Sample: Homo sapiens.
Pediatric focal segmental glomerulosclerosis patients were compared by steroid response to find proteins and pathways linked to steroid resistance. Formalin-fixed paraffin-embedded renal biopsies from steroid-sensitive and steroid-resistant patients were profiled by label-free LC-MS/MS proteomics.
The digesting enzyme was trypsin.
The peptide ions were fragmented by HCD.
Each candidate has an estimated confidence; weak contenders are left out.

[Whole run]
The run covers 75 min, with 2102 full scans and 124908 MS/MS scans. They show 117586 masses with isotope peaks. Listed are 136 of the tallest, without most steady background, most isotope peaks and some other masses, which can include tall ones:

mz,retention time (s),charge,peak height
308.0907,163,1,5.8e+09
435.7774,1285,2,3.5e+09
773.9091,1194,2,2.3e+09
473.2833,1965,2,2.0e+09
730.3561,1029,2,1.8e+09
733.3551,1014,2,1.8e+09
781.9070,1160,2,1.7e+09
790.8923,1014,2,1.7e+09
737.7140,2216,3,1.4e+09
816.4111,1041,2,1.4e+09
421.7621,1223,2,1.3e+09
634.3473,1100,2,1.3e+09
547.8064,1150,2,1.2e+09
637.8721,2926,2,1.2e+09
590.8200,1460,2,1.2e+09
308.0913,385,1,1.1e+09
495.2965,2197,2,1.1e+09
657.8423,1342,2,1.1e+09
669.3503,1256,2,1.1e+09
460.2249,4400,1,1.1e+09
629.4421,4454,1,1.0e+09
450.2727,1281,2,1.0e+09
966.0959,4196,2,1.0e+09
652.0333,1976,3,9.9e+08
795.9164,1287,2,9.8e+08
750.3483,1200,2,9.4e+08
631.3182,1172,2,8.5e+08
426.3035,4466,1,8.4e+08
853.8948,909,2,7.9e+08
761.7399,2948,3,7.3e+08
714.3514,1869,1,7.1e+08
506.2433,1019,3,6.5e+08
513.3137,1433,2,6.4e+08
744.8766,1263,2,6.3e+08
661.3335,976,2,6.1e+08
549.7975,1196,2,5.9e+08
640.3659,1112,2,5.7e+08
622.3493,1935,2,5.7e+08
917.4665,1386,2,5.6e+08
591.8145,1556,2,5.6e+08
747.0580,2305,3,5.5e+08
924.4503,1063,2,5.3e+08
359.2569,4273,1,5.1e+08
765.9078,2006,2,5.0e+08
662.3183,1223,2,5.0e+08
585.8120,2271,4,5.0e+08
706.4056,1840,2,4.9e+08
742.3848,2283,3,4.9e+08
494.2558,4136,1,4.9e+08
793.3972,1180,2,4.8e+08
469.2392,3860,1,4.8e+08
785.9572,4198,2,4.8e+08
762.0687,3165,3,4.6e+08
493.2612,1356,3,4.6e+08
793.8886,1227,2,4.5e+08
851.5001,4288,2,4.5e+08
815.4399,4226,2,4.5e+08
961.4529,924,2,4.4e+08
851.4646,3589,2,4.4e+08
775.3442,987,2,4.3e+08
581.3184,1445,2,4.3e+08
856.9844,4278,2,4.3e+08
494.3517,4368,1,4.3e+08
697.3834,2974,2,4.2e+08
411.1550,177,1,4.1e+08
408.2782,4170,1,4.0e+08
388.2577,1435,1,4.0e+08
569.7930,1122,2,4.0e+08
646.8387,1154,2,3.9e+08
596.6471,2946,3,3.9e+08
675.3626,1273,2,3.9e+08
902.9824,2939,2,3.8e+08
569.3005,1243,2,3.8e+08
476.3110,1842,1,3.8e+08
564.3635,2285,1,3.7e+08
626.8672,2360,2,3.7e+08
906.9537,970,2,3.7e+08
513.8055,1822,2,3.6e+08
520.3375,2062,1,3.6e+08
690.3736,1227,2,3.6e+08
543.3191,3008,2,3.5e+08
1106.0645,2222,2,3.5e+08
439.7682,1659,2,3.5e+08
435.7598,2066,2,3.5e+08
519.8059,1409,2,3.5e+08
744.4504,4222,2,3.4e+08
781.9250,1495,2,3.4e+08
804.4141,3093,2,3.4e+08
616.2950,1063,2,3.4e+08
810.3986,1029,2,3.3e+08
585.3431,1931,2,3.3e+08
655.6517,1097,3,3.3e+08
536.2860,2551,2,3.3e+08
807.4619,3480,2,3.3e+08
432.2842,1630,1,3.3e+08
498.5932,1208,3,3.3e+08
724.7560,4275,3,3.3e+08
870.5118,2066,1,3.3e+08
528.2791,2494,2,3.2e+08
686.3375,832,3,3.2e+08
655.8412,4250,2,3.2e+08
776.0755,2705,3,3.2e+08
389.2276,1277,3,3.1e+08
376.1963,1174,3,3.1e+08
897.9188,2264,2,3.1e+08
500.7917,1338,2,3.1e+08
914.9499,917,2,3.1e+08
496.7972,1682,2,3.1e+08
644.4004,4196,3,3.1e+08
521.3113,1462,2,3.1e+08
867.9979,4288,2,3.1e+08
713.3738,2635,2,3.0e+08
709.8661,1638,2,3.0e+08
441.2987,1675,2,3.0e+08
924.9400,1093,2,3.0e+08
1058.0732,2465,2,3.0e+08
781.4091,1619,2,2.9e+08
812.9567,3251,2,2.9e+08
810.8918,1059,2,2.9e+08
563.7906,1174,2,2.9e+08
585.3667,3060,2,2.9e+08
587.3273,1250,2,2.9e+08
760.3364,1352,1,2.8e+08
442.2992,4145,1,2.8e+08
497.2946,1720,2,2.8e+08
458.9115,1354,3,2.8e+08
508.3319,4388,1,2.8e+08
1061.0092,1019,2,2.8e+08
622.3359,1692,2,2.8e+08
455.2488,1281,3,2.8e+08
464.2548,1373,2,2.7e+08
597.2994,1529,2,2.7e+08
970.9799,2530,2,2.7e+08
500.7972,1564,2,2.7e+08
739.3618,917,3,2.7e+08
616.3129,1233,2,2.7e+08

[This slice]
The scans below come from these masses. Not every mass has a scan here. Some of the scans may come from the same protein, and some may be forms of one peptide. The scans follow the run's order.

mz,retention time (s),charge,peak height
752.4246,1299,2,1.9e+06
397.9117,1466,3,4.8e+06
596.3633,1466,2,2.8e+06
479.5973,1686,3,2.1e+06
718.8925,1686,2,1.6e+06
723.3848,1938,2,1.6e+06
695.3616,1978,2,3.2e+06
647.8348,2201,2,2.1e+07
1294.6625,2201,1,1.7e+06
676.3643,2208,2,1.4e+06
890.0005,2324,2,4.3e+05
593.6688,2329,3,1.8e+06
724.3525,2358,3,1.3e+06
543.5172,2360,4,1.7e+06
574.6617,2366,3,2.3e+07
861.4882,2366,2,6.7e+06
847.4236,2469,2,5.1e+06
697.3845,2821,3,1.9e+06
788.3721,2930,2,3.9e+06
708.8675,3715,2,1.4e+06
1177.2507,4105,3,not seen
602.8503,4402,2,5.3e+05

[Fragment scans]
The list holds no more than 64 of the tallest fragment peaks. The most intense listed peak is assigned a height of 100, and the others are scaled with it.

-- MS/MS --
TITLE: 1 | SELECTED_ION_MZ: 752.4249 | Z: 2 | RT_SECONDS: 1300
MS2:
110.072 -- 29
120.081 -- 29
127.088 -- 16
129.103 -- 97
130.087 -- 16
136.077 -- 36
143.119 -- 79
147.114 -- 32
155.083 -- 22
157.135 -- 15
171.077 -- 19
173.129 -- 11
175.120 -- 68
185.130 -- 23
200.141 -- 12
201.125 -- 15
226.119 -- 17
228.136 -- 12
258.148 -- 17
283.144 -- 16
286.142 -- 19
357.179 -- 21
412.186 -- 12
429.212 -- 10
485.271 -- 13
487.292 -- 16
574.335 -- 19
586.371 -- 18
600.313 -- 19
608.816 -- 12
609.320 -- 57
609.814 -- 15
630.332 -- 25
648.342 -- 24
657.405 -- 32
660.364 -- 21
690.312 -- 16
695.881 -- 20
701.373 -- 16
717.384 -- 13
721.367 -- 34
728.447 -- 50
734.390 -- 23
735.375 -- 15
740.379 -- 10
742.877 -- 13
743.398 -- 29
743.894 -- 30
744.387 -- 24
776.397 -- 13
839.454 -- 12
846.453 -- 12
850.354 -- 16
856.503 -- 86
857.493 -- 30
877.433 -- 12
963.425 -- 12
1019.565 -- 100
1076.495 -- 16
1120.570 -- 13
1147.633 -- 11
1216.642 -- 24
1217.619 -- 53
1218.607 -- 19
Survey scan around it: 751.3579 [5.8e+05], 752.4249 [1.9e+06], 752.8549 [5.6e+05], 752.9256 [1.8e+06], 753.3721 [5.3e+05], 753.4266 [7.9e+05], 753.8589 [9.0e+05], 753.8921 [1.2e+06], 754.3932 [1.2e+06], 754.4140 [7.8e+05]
Ranking:
#1 LAGDKYQAAVQALR - near certain, 99%
Source protein: Serine hydroxymethyltransferase, cytosolic (SHMT1, P34896)
Fragment ions: Y immonium = 136.077 | a2 = 157.135 | y1 = 175.120 | b2 = 185.130 | int VQ-CO = 200.141 | int VQ = 228.136 | b4 = 357.179 | b5 = 485.271 | y4 = 487.292 | y10²⁺ = 574.335 | y5 = 586.371 | b12-NH3²⁺ = 600.313 | b12²⁺ = 608.816 | b6-H2O = 630.332 | b6 = 648.342 | y6 = 657.405 | y12²⁺ = 660.364 | y13²⁺ = 695.881 | y7 = 728.447 | p-NH3²⁺ = 743.894 | b7 = 776.397 | y8 = 856.503 | y9 = 1019.565 | b12 = 1216.642

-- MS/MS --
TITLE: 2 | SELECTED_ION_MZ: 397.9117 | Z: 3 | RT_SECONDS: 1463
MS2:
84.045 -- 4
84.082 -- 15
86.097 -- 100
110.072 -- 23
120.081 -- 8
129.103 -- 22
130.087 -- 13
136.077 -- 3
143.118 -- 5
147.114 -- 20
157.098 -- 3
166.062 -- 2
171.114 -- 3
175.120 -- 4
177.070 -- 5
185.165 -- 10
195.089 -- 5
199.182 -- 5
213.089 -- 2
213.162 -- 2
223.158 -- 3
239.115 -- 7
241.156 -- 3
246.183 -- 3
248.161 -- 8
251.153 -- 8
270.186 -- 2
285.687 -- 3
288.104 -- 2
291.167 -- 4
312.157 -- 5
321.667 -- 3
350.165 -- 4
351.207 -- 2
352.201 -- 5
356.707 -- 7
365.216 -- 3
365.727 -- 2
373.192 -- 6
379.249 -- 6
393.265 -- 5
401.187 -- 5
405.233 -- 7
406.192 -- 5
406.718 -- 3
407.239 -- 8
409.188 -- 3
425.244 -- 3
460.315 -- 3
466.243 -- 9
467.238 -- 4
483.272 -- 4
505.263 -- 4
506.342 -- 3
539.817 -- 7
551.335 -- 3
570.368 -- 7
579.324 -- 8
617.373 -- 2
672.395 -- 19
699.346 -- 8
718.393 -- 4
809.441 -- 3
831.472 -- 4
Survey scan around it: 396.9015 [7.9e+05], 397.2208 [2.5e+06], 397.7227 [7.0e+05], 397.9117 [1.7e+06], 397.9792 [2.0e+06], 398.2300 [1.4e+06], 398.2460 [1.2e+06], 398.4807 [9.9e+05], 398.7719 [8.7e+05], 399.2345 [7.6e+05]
Ranking:
#1 LGVLHPDVITK - near certain, 99%
Source protein: Phenylalanine--tRNA ligase beta subunit (FARSB, Q9NSD9)
Fragment ions: K-NH3 immonium = 84.082 | L/I immonium = 86.097 | H immonium = 110.072 | y1-H2O = 129.103 | y1-NH3 = 130.087 | a2 = 143.118 | y1 = 147.114 | int GV = 157.098 | b2 = 171.114 | int VL-CO = 185.165 | int PD = 213.089 | int VL = 213.162 | int LH-CO = 223.158 | y2 = 248.161 | int LH = 251.153 | b3 = 270.186 | int PDV = 312.157 | y7²⁺ = 405.233 | b8-H2O²⁺ = 407.239 | int PDVI = 425.244 | y4 = 460.315 | y10²⁺ = 539.817 | b6 = 617.373 | y6 = 672.395 | y7 = 809.441 | b8 = 831.472

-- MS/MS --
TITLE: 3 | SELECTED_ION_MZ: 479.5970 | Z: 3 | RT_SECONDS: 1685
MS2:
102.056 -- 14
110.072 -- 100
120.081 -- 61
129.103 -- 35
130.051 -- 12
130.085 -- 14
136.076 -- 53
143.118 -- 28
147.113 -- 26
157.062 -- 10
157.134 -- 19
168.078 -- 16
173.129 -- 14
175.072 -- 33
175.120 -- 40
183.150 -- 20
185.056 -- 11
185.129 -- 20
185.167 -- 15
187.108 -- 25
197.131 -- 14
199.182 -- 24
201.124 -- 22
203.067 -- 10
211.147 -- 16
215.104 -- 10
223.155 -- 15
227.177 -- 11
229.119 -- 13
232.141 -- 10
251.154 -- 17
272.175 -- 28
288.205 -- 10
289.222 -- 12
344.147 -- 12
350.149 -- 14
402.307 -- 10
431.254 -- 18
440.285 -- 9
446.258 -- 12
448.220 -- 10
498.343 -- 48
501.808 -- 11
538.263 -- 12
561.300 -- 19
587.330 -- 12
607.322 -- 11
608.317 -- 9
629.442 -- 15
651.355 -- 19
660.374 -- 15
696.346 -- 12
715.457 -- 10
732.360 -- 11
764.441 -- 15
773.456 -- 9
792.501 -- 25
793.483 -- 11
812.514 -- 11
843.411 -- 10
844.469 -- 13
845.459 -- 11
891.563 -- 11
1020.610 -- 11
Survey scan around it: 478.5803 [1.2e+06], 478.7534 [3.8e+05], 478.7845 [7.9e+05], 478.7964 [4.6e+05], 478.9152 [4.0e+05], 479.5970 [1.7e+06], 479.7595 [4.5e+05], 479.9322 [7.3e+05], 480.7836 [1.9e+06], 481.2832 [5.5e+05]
Ranking:
#1 DSDVEVYNIIK[+14.0157]K - very likely, 90%
Source protein: Serine hydroxymethyltransferase, cytosolic (SHMT1, P34896)
Fragment ions: E immonium = 102.056 | y1-H2O = 129.103 | y1-NH3 = 130.085 | Y immonium = 136.076 | y1 = 147.113 | a2 = 175.072 | b2-H2O = 185.056 | b2 = 203.067 | y2 = 289.222 | int DVE = 344.147 | y3 = 402.307 | y8-H2O²⁺ = 501.808 | y5 = 629.442 | y6 = 792.501 | y7 = 891.563 | y8 = 1020.610

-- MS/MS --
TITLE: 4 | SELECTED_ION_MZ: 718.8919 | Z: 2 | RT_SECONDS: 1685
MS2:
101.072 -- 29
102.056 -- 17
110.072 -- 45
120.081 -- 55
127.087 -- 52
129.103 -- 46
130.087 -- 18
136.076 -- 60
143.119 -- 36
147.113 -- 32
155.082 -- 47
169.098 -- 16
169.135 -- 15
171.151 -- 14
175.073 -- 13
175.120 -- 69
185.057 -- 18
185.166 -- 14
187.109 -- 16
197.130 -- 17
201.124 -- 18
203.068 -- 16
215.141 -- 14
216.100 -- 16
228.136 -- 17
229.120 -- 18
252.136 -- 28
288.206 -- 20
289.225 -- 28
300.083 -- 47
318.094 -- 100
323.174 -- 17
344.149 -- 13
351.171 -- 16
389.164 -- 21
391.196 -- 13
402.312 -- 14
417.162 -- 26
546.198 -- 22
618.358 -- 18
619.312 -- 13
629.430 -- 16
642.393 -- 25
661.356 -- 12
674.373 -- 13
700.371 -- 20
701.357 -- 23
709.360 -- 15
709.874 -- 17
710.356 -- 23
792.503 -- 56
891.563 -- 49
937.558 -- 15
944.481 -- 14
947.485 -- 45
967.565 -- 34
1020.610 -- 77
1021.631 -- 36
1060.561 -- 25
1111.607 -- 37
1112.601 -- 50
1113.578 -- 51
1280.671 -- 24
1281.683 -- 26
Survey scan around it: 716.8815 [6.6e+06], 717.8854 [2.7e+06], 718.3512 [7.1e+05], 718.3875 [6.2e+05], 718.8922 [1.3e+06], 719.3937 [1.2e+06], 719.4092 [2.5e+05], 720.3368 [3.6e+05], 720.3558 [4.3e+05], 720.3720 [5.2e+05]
The same neutral mass as scan 3, at another charge and at about the same time. Recurring here: that scan's b2, y1, y2, y3, y5, y6, y7 and y8.
Ranking:
#1 DSDVEVYNIIK[+14.0157]K - very likely, 90%
Source protein: Serine hydroxymethyltransferase, cytosolic (SHMT1, P34896)
Fragment ions: E immonium = 102.056 | y1-H2O = 129.103 | y1-NH3 = 130.087 | Y immonium = 136.076 | y1 = 147.113 | a2 = 175.073 | b2-H2O = 185.057 | b2 = 203.068 | y2 = 289.225 | b3-H2O = 300.083 | b3 = 318.094 | a4 = 389.164 | int YNI = 391.196 | y3 = 402.312 | b4 = 417.162 | b5 = 546.198 | y5 = 629.430 | p-H2O²⁺ = 709.874 | y6 = 792.503 | y7 = 891.563 | y8 = 1020.610

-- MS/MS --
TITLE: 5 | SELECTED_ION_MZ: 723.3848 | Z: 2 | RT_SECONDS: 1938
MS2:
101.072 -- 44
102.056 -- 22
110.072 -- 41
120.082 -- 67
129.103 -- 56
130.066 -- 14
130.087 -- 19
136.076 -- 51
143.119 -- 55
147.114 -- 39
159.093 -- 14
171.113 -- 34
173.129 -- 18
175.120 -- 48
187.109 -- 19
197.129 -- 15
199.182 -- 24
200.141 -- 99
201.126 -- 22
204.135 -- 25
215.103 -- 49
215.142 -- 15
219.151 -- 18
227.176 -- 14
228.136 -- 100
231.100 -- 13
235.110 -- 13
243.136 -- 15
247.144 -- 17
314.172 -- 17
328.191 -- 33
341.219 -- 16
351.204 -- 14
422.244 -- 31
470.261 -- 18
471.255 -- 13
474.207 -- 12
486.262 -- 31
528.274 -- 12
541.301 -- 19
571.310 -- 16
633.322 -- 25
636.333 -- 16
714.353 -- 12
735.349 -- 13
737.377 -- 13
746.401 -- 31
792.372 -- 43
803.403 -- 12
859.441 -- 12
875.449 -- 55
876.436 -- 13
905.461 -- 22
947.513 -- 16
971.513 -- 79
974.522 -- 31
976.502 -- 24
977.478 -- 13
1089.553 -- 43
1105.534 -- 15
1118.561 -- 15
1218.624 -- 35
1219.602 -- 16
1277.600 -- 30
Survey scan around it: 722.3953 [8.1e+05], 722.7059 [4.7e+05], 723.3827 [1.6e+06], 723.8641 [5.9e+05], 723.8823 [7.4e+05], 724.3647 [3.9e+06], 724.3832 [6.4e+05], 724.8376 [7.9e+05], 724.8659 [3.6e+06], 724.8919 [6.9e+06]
Ranking:
#1 [+57.0215]-AVLEALGSC[+57.0215]LNNK - likely, 70%
#2 something unlisted - long shot, 30%
Source protein: Serine hydroxymethyltransferase, cytosolic (SHMT1, P34896), if the peptide is right
Fragment ions: a1 = 101.072 | E immonium = 102.056 | y1-H2O = 129.103 | y1-NH3 = 130.087 | y1 = 147.114 | a2 = 200.141 | b2 = 228.136 | int LEA = 314.172 | b3 = 341.219 | b4 = 470.261 | y4-NH3 = 471.255 | b5 = 541.301 | y6 = 735.349 | y7 = 792.372 | y8 = 905.461 | y9 = 976.502 | y10 = 1105.534 | y11 = 1218.624

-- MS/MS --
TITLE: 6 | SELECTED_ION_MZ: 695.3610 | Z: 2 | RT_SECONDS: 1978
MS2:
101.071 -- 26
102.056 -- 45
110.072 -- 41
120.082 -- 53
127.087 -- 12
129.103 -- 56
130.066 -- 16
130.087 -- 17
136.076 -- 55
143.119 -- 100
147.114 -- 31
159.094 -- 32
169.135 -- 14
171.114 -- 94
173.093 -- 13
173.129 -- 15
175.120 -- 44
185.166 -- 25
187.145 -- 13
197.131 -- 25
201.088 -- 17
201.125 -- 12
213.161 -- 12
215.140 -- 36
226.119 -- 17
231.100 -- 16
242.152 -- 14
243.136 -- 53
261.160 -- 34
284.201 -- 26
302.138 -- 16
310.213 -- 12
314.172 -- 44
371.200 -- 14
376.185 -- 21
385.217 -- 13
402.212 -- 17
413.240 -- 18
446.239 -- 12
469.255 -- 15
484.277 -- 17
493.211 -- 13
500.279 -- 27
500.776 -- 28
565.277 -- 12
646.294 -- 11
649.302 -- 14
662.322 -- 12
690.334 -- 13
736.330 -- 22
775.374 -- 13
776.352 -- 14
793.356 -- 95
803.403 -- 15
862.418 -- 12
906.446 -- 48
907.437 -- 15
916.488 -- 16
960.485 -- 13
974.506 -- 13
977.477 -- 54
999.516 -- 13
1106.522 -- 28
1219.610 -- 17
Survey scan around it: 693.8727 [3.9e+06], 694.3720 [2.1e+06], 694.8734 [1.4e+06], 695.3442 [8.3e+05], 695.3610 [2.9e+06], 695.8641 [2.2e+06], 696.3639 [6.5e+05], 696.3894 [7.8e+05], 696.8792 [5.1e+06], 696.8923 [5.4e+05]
Ranking:
#1 AVLEALGSC[+57.0215]LN[+0.9840]NK - very likely, 85%
#2 AVLEALGSC[+57.0215]LNN[+0.9840]K - long shot, 15%
Same sequence; the site is what is uncertain.
Source protein: Serine hydroxymethyltransferase, cytosolic (SHMT1, P34896)
Fragment ions, taking the likeliest candidate: E immonium = 102.056 | y1-H2O = 129.103 | y1-NH3 = 130.087 | a2 = 143.119 | y1 = 147.114 | b2 = 171.114 | int ALG = 242.152 | y2 = 261.160 | b3 = 284.201 | int LEA = 314.172 | y3 = 376.185 | b4 = 413.240 | b5 = 484.277 | y5 = 649.302 | y6 = 736.330 | y7 = 793.356 | y8 = 906.446 | y9 = 977.477 | y10 = 1106.522 | y11 = 1219.610

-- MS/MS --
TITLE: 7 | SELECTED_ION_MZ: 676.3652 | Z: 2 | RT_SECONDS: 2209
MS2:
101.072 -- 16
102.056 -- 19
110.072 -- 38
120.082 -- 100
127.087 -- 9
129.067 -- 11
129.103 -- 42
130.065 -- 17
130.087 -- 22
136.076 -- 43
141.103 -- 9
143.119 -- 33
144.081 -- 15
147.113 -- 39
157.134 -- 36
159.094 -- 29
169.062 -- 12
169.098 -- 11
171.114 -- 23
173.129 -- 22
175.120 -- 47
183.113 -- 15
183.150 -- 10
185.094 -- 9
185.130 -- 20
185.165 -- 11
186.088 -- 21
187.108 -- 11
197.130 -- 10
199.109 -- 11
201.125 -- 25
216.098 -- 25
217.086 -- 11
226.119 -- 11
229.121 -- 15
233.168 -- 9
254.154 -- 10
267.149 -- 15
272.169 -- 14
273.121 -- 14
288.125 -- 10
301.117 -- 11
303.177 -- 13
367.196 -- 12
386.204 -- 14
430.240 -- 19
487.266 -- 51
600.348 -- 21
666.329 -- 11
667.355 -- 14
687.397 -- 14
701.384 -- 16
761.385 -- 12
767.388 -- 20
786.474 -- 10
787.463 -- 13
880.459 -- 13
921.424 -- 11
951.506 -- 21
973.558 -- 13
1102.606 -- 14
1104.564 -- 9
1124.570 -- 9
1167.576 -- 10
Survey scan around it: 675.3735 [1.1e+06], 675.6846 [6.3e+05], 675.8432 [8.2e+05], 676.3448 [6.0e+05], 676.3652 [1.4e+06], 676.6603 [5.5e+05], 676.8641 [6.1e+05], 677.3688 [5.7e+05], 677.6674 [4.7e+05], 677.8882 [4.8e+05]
Ranking:
#1 ALSEALTE[+57.0215]LGYK - long shot, 35%
#2 something unlisted - likely, 65%
Source protein: Serine hydroxymethyltransferase, cytosolic (SHMT1, P34896), if the peptide is right
Fragment ions: y1-H2O = 129.103 | y1-NH3 = 130.087 | Y immonium = 136.076 | y1 = 147.113 | a2 = 157.134 | b2 = 185.130 | b3-H2O = 254.154 | y3 = 367.196 | y5 = 666.329 | p-H2O²⁺ = 667.355 | y6 = 767.388 | y7 = 880.459 | y8 = 951.506 | y10 = 1167.576

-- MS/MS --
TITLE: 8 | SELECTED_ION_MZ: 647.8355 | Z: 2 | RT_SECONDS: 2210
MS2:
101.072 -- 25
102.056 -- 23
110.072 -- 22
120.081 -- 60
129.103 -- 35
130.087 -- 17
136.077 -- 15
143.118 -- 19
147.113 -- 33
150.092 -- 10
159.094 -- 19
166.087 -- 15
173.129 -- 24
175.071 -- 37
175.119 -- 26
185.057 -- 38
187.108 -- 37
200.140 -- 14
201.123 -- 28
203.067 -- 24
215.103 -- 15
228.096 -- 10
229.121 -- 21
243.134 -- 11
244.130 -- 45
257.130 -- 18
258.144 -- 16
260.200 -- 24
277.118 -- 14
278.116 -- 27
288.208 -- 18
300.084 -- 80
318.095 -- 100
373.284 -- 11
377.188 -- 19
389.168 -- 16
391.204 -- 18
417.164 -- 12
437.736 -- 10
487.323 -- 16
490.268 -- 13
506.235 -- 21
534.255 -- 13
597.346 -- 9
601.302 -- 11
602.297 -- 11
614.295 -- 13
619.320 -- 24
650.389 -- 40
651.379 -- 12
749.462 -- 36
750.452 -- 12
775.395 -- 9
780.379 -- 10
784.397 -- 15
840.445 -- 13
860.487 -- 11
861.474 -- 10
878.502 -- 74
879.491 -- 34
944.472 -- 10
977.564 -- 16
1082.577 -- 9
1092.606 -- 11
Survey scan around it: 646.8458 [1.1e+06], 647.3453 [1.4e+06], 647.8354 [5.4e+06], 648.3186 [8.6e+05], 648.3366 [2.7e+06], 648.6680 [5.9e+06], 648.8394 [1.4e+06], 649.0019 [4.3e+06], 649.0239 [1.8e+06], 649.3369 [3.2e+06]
Compared with scan 3, this peptide measures about 142.11 Da lighter. The peaks in common include scan 3's b2 and y1. Shifted by that mass: that scan's y3 to 260.200 (y2 here), y5 to 487.323 (y4 here), y6 to 650.389 (y5 here), y7 to 749.462 (y6 here), y8 to 878.502 (y7 here).
Ranking:
#1 DSDVEVYNIIK - near certain, 99%
Source protein: Serine hydroxymethyltransferase, cytosolic (SHMT1, P34896)
Fragment ions: E immonium = 102.056 | y1-H2O = 129.103 | y1-NH3 = 130.087 | Y immonium = 136.077 | y1 = 147.113 | a2 = 175.071 | b2-H2O = 185.057 | int DV-CO = 187.108 | int VE-CO = 201.123 | b2 = 203.067 | int DV = 215.103 | int VE = 229.121 | y2 = 260.200 | int YN = 278.116 | b3-H2O = 300.084 | b3 = 318.095 | y3 = 373.284 | a4 = 389.168 | b4 = 417.164 | y4 = 487.323 | int VYNI = 490.268 | y5 = 650.389 | y6 = 749.462 | y7-H2O = 860.487 | y7-NH3 = 861.474 | y7 = 878.502 | y8 = 977.564 | y9 = 1092.606

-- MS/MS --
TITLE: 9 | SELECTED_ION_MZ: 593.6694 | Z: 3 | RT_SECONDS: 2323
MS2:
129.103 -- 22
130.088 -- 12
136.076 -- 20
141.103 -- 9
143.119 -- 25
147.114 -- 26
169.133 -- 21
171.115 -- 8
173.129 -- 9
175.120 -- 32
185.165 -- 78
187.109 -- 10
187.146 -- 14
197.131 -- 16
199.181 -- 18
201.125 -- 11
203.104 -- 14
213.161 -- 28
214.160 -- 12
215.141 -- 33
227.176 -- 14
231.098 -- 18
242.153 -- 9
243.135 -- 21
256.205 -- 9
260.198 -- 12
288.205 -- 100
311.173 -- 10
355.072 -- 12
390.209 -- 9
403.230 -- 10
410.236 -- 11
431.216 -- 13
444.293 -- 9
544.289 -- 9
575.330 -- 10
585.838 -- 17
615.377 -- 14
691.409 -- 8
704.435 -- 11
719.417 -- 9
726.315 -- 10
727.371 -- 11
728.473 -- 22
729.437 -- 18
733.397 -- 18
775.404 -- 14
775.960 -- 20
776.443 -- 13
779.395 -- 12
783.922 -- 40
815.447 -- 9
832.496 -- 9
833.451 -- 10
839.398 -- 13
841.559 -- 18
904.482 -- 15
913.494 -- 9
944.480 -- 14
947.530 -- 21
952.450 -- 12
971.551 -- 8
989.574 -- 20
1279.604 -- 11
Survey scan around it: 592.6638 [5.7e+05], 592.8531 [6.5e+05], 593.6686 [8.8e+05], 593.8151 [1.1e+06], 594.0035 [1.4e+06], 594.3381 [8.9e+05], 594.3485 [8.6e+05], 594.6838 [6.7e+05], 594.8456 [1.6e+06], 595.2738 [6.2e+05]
Ranking:
#1 IVTGGSDNH[+57.0215]LILVDLR - likely, 65%
#2 IVTGGSD[+57.0215]NHLILVDLR - long shot, 5%
#3 something unlisted - long shot, 30%
Same sequence; the site is what is uncertain.
Source protein: Serine hydroxymethyltransferase, cytosolic (SHMT1, P34896), if the peptide is right
Fragment ions, taking the likeliest candidate: y1 = 175.120 | a2 = 185.165 | b2 = 213.161 | y4-NH3²⁺ = 243.135 | y2 = 288.205 | y3 = 403.230 | b5-H2O = 410.236 | y5 = 615.377 | y6 = 728.473 | y13²⁺ = 733.397 | y14-NH3²⁺ = 775.404 | y14²⁺ = 783.922 | y15²⁺ = 833.451 | y7 = 841.559

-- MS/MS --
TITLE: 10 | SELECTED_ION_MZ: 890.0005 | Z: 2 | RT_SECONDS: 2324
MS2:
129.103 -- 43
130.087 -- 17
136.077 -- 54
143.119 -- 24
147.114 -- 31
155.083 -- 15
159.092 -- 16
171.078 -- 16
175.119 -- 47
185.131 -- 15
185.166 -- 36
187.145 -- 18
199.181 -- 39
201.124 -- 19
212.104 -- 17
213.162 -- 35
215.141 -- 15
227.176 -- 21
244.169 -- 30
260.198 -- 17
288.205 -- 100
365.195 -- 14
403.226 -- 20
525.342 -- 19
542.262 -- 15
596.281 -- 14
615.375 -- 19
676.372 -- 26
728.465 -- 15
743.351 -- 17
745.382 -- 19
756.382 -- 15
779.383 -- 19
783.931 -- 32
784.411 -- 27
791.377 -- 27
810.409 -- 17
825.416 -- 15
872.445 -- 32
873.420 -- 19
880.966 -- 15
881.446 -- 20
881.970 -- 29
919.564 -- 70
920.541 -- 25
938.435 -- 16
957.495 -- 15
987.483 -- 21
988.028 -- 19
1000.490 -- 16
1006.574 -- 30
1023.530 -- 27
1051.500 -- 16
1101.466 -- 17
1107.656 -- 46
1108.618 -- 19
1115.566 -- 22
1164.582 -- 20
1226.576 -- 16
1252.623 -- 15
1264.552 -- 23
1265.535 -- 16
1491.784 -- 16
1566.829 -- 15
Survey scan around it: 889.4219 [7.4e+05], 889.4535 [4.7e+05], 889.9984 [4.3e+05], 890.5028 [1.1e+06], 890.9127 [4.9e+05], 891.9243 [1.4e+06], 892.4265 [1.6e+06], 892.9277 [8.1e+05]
Ranking:
#1 IVTGGSDNH[+57.0215]LILVDLR - toss-up, 60%
#2 IVTGGSD[+57.0215]NHLILVDLR - long shot, 5%
#3 something unlisted - long shot, 35%
Same sequence; the site is what is uncertain.
Source protein: Serine hydroxymethyltransferase, cytosolic (SHMT1, P34896), if the peptide is right
Fragment ions, taking the likeliest candidate: y1 = 175.119 | a2 = 185.166 | b2 = 213.162 | y2 = 288.205 | y3 = 403.226 | y5 = 615.375 | y11²⁺ = 676.372 | y6 = 728.465 | y14²⁺ = 783.931 | b9 = 938.435 | a10 = 1023.530 | b10 = 1051.500 | b11 = 1164.582 | b14 = 1491.784 | y14 = 1566.829

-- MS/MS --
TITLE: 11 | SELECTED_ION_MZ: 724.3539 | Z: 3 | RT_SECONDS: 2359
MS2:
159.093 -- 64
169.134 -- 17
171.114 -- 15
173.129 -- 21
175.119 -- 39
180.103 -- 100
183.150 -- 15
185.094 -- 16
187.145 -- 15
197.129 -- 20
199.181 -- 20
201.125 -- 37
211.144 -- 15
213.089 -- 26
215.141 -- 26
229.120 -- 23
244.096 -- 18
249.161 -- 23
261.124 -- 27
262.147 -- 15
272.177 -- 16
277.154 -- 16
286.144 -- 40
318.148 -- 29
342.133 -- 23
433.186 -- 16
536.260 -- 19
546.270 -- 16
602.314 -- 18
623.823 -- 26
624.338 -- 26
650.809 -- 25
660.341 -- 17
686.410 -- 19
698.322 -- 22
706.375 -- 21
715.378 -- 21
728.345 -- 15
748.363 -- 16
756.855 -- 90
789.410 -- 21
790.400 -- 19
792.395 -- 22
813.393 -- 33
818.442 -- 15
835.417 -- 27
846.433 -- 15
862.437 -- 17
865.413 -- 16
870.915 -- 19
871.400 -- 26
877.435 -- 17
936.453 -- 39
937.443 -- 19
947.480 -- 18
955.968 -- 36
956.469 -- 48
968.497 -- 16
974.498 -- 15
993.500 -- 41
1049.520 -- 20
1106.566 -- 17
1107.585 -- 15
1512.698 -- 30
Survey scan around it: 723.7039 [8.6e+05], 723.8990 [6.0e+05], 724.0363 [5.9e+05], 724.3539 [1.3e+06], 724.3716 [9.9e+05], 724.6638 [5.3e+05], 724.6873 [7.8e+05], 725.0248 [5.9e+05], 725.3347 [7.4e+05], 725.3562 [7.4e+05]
Ranking:
#1 IM[+15.9949]GLDLPDGGHLTHGFMTDK - very likely, 90%
Source protein: Serine hydroxymethyltransferase, cytosolic (SHMT1, P34896)
Fragment ions: b2-CH4SO = 197.129 | b2 = 261.124 | int GLD = 286.144 | b3 = 318.148 | b5 = 546.270 | y12²⁺ = 650.809 | y6 = 698.322 | b14-H2O²⁺ = 728.345 | y14²⁺ = 756.855 | y15²⁺ = 813.393 | y16²⁺ = 870.915 | y18²⁺ = 955.968 | y18²⁺+i = 956.469 | y9 = 1049.520 | y14 = 1512.698

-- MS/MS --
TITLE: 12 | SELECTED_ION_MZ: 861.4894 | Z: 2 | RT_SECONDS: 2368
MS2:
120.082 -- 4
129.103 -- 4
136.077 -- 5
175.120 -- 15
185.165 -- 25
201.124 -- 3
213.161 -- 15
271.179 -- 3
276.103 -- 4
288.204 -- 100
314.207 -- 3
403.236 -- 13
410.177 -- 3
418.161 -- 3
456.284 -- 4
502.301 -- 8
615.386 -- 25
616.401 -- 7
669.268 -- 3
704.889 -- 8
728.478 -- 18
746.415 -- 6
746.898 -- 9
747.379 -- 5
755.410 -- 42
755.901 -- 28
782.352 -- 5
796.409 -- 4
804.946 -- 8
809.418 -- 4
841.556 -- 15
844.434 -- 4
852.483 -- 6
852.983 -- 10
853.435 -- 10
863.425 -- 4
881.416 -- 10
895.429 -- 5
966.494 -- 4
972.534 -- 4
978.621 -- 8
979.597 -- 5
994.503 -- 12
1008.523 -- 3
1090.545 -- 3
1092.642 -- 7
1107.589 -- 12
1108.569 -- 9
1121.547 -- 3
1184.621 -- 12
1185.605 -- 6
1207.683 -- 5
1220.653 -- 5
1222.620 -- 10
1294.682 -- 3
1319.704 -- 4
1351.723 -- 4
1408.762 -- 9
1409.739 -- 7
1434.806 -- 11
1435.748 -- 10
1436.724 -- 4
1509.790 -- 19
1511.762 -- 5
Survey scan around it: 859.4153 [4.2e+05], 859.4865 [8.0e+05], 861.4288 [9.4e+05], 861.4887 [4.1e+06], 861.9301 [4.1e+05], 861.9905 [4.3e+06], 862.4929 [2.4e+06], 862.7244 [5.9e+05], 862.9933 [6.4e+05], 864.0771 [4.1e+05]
Ranking:
#1 IVTGGSDNHLILVDLR - near certain, 99%
Source protein: Serine hydroxymethyltransferase, cytosolic (SHMT1, P34896)
Fragment ions: y1 = 175.120 | a2 = 185.165 | int VT = 201.124 | b2 = 213.161 | y2-NH3 = 271.179 | y2 = 288.204 | b3 = 314.207 | y3 = 403.236 | y4 = 502.301 | y5 = 615.386 | y13²⁺ = 704.889 | y6 = 728.478 | y14-H2O²⁺ = 746.415 | y14-NH3²⁺ = 746.898 | y14²⁺ = 755.410 | y15²⁺ = 804.946 | y7 = 841.556 | p-H2O²⁺ = 852.483 | p-NH3²⁺ = 852.983 | b9 = 881.416 | y8 = 978.621 | b10 = 994.503 | b11-NH3 = 1090.545 | y9 = 1092.642 | b11 = 1107.589 | y10 = 1207.683 | b12 = 1220.653 | y12 = 1351.723 | y13 = 1408.762 | y14 = 1509.790

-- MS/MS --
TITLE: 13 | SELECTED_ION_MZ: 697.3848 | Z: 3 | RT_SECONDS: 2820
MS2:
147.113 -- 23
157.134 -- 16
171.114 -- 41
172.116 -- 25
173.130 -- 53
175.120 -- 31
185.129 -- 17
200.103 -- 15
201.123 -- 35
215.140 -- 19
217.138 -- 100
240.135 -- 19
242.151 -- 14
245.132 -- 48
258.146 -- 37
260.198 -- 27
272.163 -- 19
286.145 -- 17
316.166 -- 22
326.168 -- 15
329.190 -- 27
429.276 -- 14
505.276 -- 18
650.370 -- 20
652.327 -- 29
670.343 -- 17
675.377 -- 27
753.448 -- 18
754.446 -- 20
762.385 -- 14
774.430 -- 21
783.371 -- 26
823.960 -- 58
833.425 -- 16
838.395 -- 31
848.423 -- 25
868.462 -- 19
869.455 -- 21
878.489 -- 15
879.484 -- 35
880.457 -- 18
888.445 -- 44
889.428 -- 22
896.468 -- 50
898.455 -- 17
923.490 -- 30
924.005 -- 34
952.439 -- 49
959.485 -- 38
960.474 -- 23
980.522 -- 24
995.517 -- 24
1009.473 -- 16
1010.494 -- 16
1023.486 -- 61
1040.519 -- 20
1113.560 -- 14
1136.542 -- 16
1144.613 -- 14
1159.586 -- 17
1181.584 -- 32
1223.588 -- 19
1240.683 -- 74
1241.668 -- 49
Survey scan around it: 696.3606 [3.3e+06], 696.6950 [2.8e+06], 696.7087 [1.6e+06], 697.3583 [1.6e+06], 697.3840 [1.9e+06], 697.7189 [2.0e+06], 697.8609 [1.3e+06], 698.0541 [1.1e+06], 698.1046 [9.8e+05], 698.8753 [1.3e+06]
Ranking:
#1 MLAQPLK[+14.0157]DSDVEVYNIIK - long shot, 25%
#2 MLAQPLKD[+14.0157]SDVEVYNIIK - long shot, 5%
#3 something unlisted - likely, 70%
Same sequence; the site is what is uncertain.
Source protein: Serine hydroxymethyltransferase, cytosolic (SHMT1, P34896), if the peptide is right
Fragment ions, taking the likeliest candidate: y1 = 147.113 | a2 = 217.138 | b2 = 245.132 | y2 = 260.198 | b3 = 316.166 | int PLK[+14.0157]DSD = 670.343 | y14²⁺ = 823.960 | y7 = 878.489 | y15-NH3²⁺ = 879.484 | y16²⁺ = 923.490 | b9-H2O = 980.522 | b10 = 1113.560

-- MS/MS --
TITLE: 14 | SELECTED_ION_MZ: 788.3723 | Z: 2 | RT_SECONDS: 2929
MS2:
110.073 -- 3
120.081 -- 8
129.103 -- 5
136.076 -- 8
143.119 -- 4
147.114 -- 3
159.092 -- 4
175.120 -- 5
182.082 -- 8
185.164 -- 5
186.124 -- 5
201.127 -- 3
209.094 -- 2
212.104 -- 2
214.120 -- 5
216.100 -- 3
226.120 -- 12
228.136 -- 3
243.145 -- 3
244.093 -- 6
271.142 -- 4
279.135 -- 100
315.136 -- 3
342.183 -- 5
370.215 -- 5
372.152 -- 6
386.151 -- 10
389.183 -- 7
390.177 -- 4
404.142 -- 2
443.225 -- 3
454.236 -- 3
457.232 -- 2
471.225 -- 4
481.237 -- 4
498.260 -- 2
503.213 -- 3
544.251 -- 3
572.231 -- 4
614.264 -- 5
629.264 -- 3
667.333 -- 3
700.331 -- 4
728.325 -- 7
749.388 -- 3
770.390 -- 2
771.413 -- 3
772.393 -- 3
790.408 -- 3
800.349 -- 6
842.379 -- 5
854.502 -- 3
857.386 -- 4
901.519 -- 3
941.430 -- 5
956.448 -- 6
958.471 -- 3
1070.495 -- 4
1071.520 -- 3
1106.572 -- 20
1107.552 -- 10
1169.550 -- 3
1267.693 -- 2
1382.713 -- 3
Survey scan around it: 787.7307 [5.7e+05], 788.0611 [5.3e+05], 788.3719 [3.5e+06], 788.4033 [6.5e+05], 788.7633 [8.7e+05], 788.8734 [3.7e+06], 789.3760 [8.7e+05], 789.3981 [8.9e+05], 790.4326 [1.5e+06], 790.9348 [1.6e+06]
Ranking:
#1 LDPQC[+57.0215]WGVNVQPY - near certain, 99%
Source protein: Serine hydroxymethyltransferase, cytosolic (SHMT1, P34896)
Fragment ions: Y immonium = 136.076 | W immonium = 159.092 | y1 = 182.082 | a2 = 201.127 | int GVN = 271.142 | y2 = 279.135 | int NVQ = 342.183 | int PQC[+57.0215] = 386.151 | y3-H2O = 389.183 | int C[+57.0215]WG = 404.142 | b4 = 454.236 | int C[+57.0215]WGV = 503.213 | int PQC[+57.0215]W = 572.231 | b5 = 614.264 | int PQC[+57.0215]WGV = 728.325 | b6 = 800.349 | b8 = 956.448 | b9 = 1070.495 | b10 = 1169.550

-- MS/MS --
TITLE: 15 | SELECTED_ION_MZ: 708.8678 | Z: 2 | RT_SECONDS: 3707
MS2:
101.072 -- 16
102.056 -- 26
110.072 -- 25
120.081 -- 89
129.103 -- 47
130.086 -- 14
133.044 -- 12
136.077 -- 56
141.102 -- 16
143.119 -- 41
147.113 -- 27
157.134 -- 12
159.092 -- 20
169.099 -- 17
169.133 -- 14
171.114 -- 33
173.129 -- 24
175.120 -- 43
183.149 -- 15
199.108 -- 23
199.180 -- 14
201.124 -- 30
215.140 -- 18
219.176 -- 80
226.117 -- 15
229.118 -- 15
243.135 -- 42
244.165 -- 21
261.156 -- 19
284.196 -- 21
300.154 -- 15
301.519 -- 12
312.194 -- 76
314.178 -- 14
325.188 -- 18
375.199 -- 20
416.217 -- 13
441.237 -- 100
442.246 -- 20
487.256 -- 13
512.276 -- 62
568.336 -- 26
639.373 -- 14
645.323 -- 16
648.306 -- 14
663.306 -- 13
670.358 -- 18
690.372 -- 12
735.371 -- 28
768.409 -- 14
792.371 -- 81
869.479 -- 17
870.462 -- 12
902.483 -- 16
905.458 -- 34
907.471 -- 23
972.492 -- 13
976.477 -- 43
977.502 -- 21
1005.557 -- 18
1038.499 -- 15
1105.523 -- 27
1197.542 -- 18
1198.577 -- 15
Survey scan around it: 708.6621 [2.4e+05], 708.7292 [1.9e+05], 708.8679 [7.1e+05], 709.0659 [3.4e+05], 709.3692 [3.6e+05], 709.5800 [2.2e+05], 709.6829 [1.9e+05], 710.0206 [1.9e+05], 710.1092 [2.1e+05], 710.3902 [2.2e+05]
Ranking:
#1 [+27.9949]-AVLEALGSC[+57.0215]LNNK - very likely, 90%
Source protein: Serine hydroxymethyltransferase, cytosolic (SHMT1, P34896)
Fragment ions: E immonium = 102.056 | y1-H2O = 129.103 | y1-NH3 = 130.086 | C(cam) immonium = 133.044 | y1 = 147.113 | a2 = 171.114 | b2 = 199.108 | y2 = 261.156 | a3 = 284.196 | b3 = 312.194 | y3 = 375.199 | b4 = 441.237 | b5 = 512.276 | y5 = 648.306 | y7 = 792.371 | y8 = 905.458 | y9 = 976.477 | y10 = 1105.523

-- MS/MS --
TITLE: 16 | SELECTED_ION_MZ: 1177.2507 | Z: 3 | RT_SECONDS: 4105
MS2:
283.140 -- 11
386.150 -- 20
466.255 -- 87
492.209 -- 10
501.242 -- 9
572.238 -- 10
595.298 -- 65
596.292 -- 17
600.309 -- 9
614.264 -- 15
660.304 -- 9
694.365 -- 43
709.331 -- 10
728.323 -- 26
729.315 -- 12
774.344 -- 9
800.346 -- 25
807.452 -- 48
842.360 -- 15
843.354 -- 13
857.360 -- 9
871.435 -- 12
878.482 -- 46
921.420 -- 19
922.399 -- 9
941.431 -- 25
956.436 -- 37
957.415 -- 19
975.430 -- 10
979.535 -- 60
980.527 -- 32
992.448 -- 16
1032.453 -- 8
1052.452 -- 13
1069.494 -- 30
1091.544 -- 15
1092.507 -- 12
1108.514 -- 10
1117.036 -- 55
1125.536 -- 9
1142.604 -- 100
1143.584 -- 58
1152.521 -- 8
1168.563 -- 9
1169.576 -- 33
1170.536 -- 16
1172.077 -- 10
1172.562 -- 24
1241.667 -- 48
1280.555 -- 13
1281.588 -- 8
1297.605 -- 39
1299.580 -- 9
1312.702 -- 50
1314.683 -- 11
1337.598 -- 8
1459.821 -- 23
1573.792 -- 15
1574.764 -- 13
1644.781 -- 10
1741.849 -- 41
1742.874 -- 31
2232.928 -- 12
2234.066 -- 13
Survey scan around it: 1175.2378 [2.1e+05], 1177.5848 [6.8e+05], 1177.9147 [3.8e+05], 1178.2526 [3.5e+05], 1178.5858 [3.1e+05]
Compared with scan 14, the neutral mass is about 1954.00 Da heavier. Shared peaks include that scan's b5, b6 and b8.
Ranking:
#1 LDPQC[+57.0215]WGVNVQPYSGSPANFAVYTALVEPHGR - very likely, 90%
Source protein: Serine hydroxymethyltransferase, cytosolic (SHMT1, P34896)
Fragment ions: int PAN = 283.140 | int PQC[+57.0215] = 386.150 | y4 = 466.255 | int PYSGS = 492.209 | y5 = 595.298 | b5 = 614.264 | y6 = 694.365 | int PQC[+57.0215]WGV = 728.323 | b6 = 800.346 | y7 = 807.452 | b7 = 857.360 | y8 = 878.482 | b8 = 956.436 | y9 = 979.535 | b9-H2O = 1052.452 | y10 = 1142.604 | b10-NH3 = 1152.521 | y22-H2O²⁺ = 1172.077 | y22-NH3²⁺ = 1172.562 | y11 = 1241.667 | b11-NH3 = 1280.555 | b11 = 1297.605 | y12 = 1312.702 | y14 = 1573.792

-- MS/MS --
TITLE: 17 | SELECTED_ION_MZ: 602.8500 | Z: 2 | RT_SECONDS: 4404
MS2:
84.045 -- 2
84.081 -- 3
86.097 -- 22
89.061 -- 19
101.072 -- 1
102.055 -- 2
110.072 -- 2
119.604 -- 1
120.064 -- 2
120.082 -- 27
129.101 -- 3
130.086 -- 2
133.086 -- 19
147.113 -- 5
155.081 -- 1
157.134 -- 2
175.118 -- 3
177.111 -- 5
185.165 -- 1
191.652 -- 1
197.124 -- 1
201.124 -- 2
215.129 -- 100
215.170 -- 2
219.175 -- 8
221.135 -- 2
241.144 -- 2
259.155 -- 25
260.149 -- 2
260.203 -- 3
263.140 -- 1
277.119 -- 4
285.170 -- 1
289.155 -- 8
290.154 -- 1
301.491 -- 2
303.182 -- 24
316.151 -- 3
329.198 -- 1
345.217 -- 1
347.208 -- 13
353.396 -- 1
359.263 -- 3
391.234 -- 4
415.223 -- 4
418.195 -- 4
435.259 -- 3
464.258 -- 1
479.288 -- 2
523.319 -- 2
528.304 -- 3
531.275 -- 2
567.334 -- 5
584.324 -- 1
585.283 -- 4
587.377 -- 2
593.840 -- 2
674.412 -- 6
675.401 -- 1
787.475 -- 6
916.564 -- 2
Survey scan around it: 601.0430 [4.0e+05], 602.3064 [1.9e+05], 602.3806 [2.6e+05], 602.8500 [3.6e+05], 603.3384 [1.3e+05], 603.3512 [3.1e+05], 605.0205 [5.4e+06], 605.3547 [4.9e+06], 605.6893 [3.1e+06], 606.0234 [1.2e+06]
Ranking:
#1 [+27.9949]-LFEISDIVIK - likely, 75%
#2 something unlisted - long shot, 25%
Source protein: Phenylalanine--tRNA ligase beta subunit (FARSB, Q9NSD9), if the peptide is right
Fragment ions: E-H2O immonium = 84.045 | K-NH3 immonium = 84.081 | L/I immonium = 86.097 | E immonium = 102.055 | F immonium = 120.082 | y1-H2O = 129.101 | y1-NH3 = 130.086 | y1 = 147.113 | b2 = 289.155 | int ISD = 316.151 | y6-NH3²⁺ = 329.198 | y3 = 359.263 | b3 = 418.195 | b4 = 531.275 | y5 = 587.377 | p-H2O²⁺ = 593.840 | y6 = 674.412

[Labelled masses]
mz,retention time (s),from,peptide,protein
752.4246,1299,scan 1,LAGDKYQAAVQALR,SHMT1
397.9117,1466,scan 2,LGVLHPDVITK,FARSB
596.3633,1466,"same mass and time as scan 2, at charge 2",LGVLHPDVITK,FARSB
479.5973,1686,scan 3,DSDVEVYNIIK[+14.0157]K,SHMT1
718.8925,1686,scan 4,DSDVEVYNIIK[+14.0157]K,SHMT1
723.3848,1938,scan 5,[+57.0215]-AVLEALGSC[+57.0215]LNNK (uncertain),"SHMT1, if the peptide is right"
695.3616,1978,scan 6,AVLEALGSC[+57.0215]LN[+0.9840]NK (site uncertain),SHMT1
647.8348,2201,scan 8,DSDVEVYNIIK,SHMT1
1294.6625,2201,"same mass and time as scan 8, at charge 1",DSDVEVYNIIK,SHMT1
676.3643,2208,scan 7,ALSEALTE[+57.0215]LGYK (only a guess),"SHMT1, if the peptide is right"
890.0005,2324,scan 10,IVTGGSDNH[+57.0215]LILVDLR (uncertain),"SHMT1, if the peptide is right"
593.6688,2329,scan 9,IVTGGSDNH[+57.0215]LILVDLR (uncertain),"SHMT1, if the peptide is right"
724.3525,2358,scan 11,IM[+15.9949]GLDLPDGGHLTHGFMTDK,SHMT1
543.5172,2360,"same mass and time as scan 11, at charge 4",IM[+15.9949]GLDLPDGGHLTHGFMTDK,SHMT1
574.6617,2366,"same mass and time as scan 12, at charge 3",IVTGGSDNHLILVDLR,SHMT1
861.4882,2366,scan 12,IVTGGSDNHLILVDLR,SHMT1
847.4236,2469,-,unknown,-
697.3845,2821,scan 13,MLAQPLK[+14.0157]DSDVEVYNIIK (only a guess),"SHMT1, if the peptide is right"
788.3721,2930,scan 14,LDPQC[+57.0215]WGVNVQPY,SHMT1
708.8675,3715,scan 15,[+27.9949]-AVLEALGSC[+57.0215]LNNK,SHMT1
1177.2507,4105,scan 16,LDPQC[+57.0215]WGVNVQPYSGSPANFAVYTALVEPHGR,SHMT1
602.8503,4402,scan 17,[+27.9949]-LFEISDIVIK (uncertain),"FARSB, if the peptide is right"

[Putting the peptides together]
- Scans 1, 3, 4, 6, 8, 11, 12, 14, 15 and 16: 8 peptides of Serine hydroxymethyltransferase, cytosolic (SHMT1, P34896). These scans cover residues 28-39, 60-72, 106-157, 349-364 and 452-465 of its 483 residues. Scans 5, 7, 9, 10 and 13 may belong here too.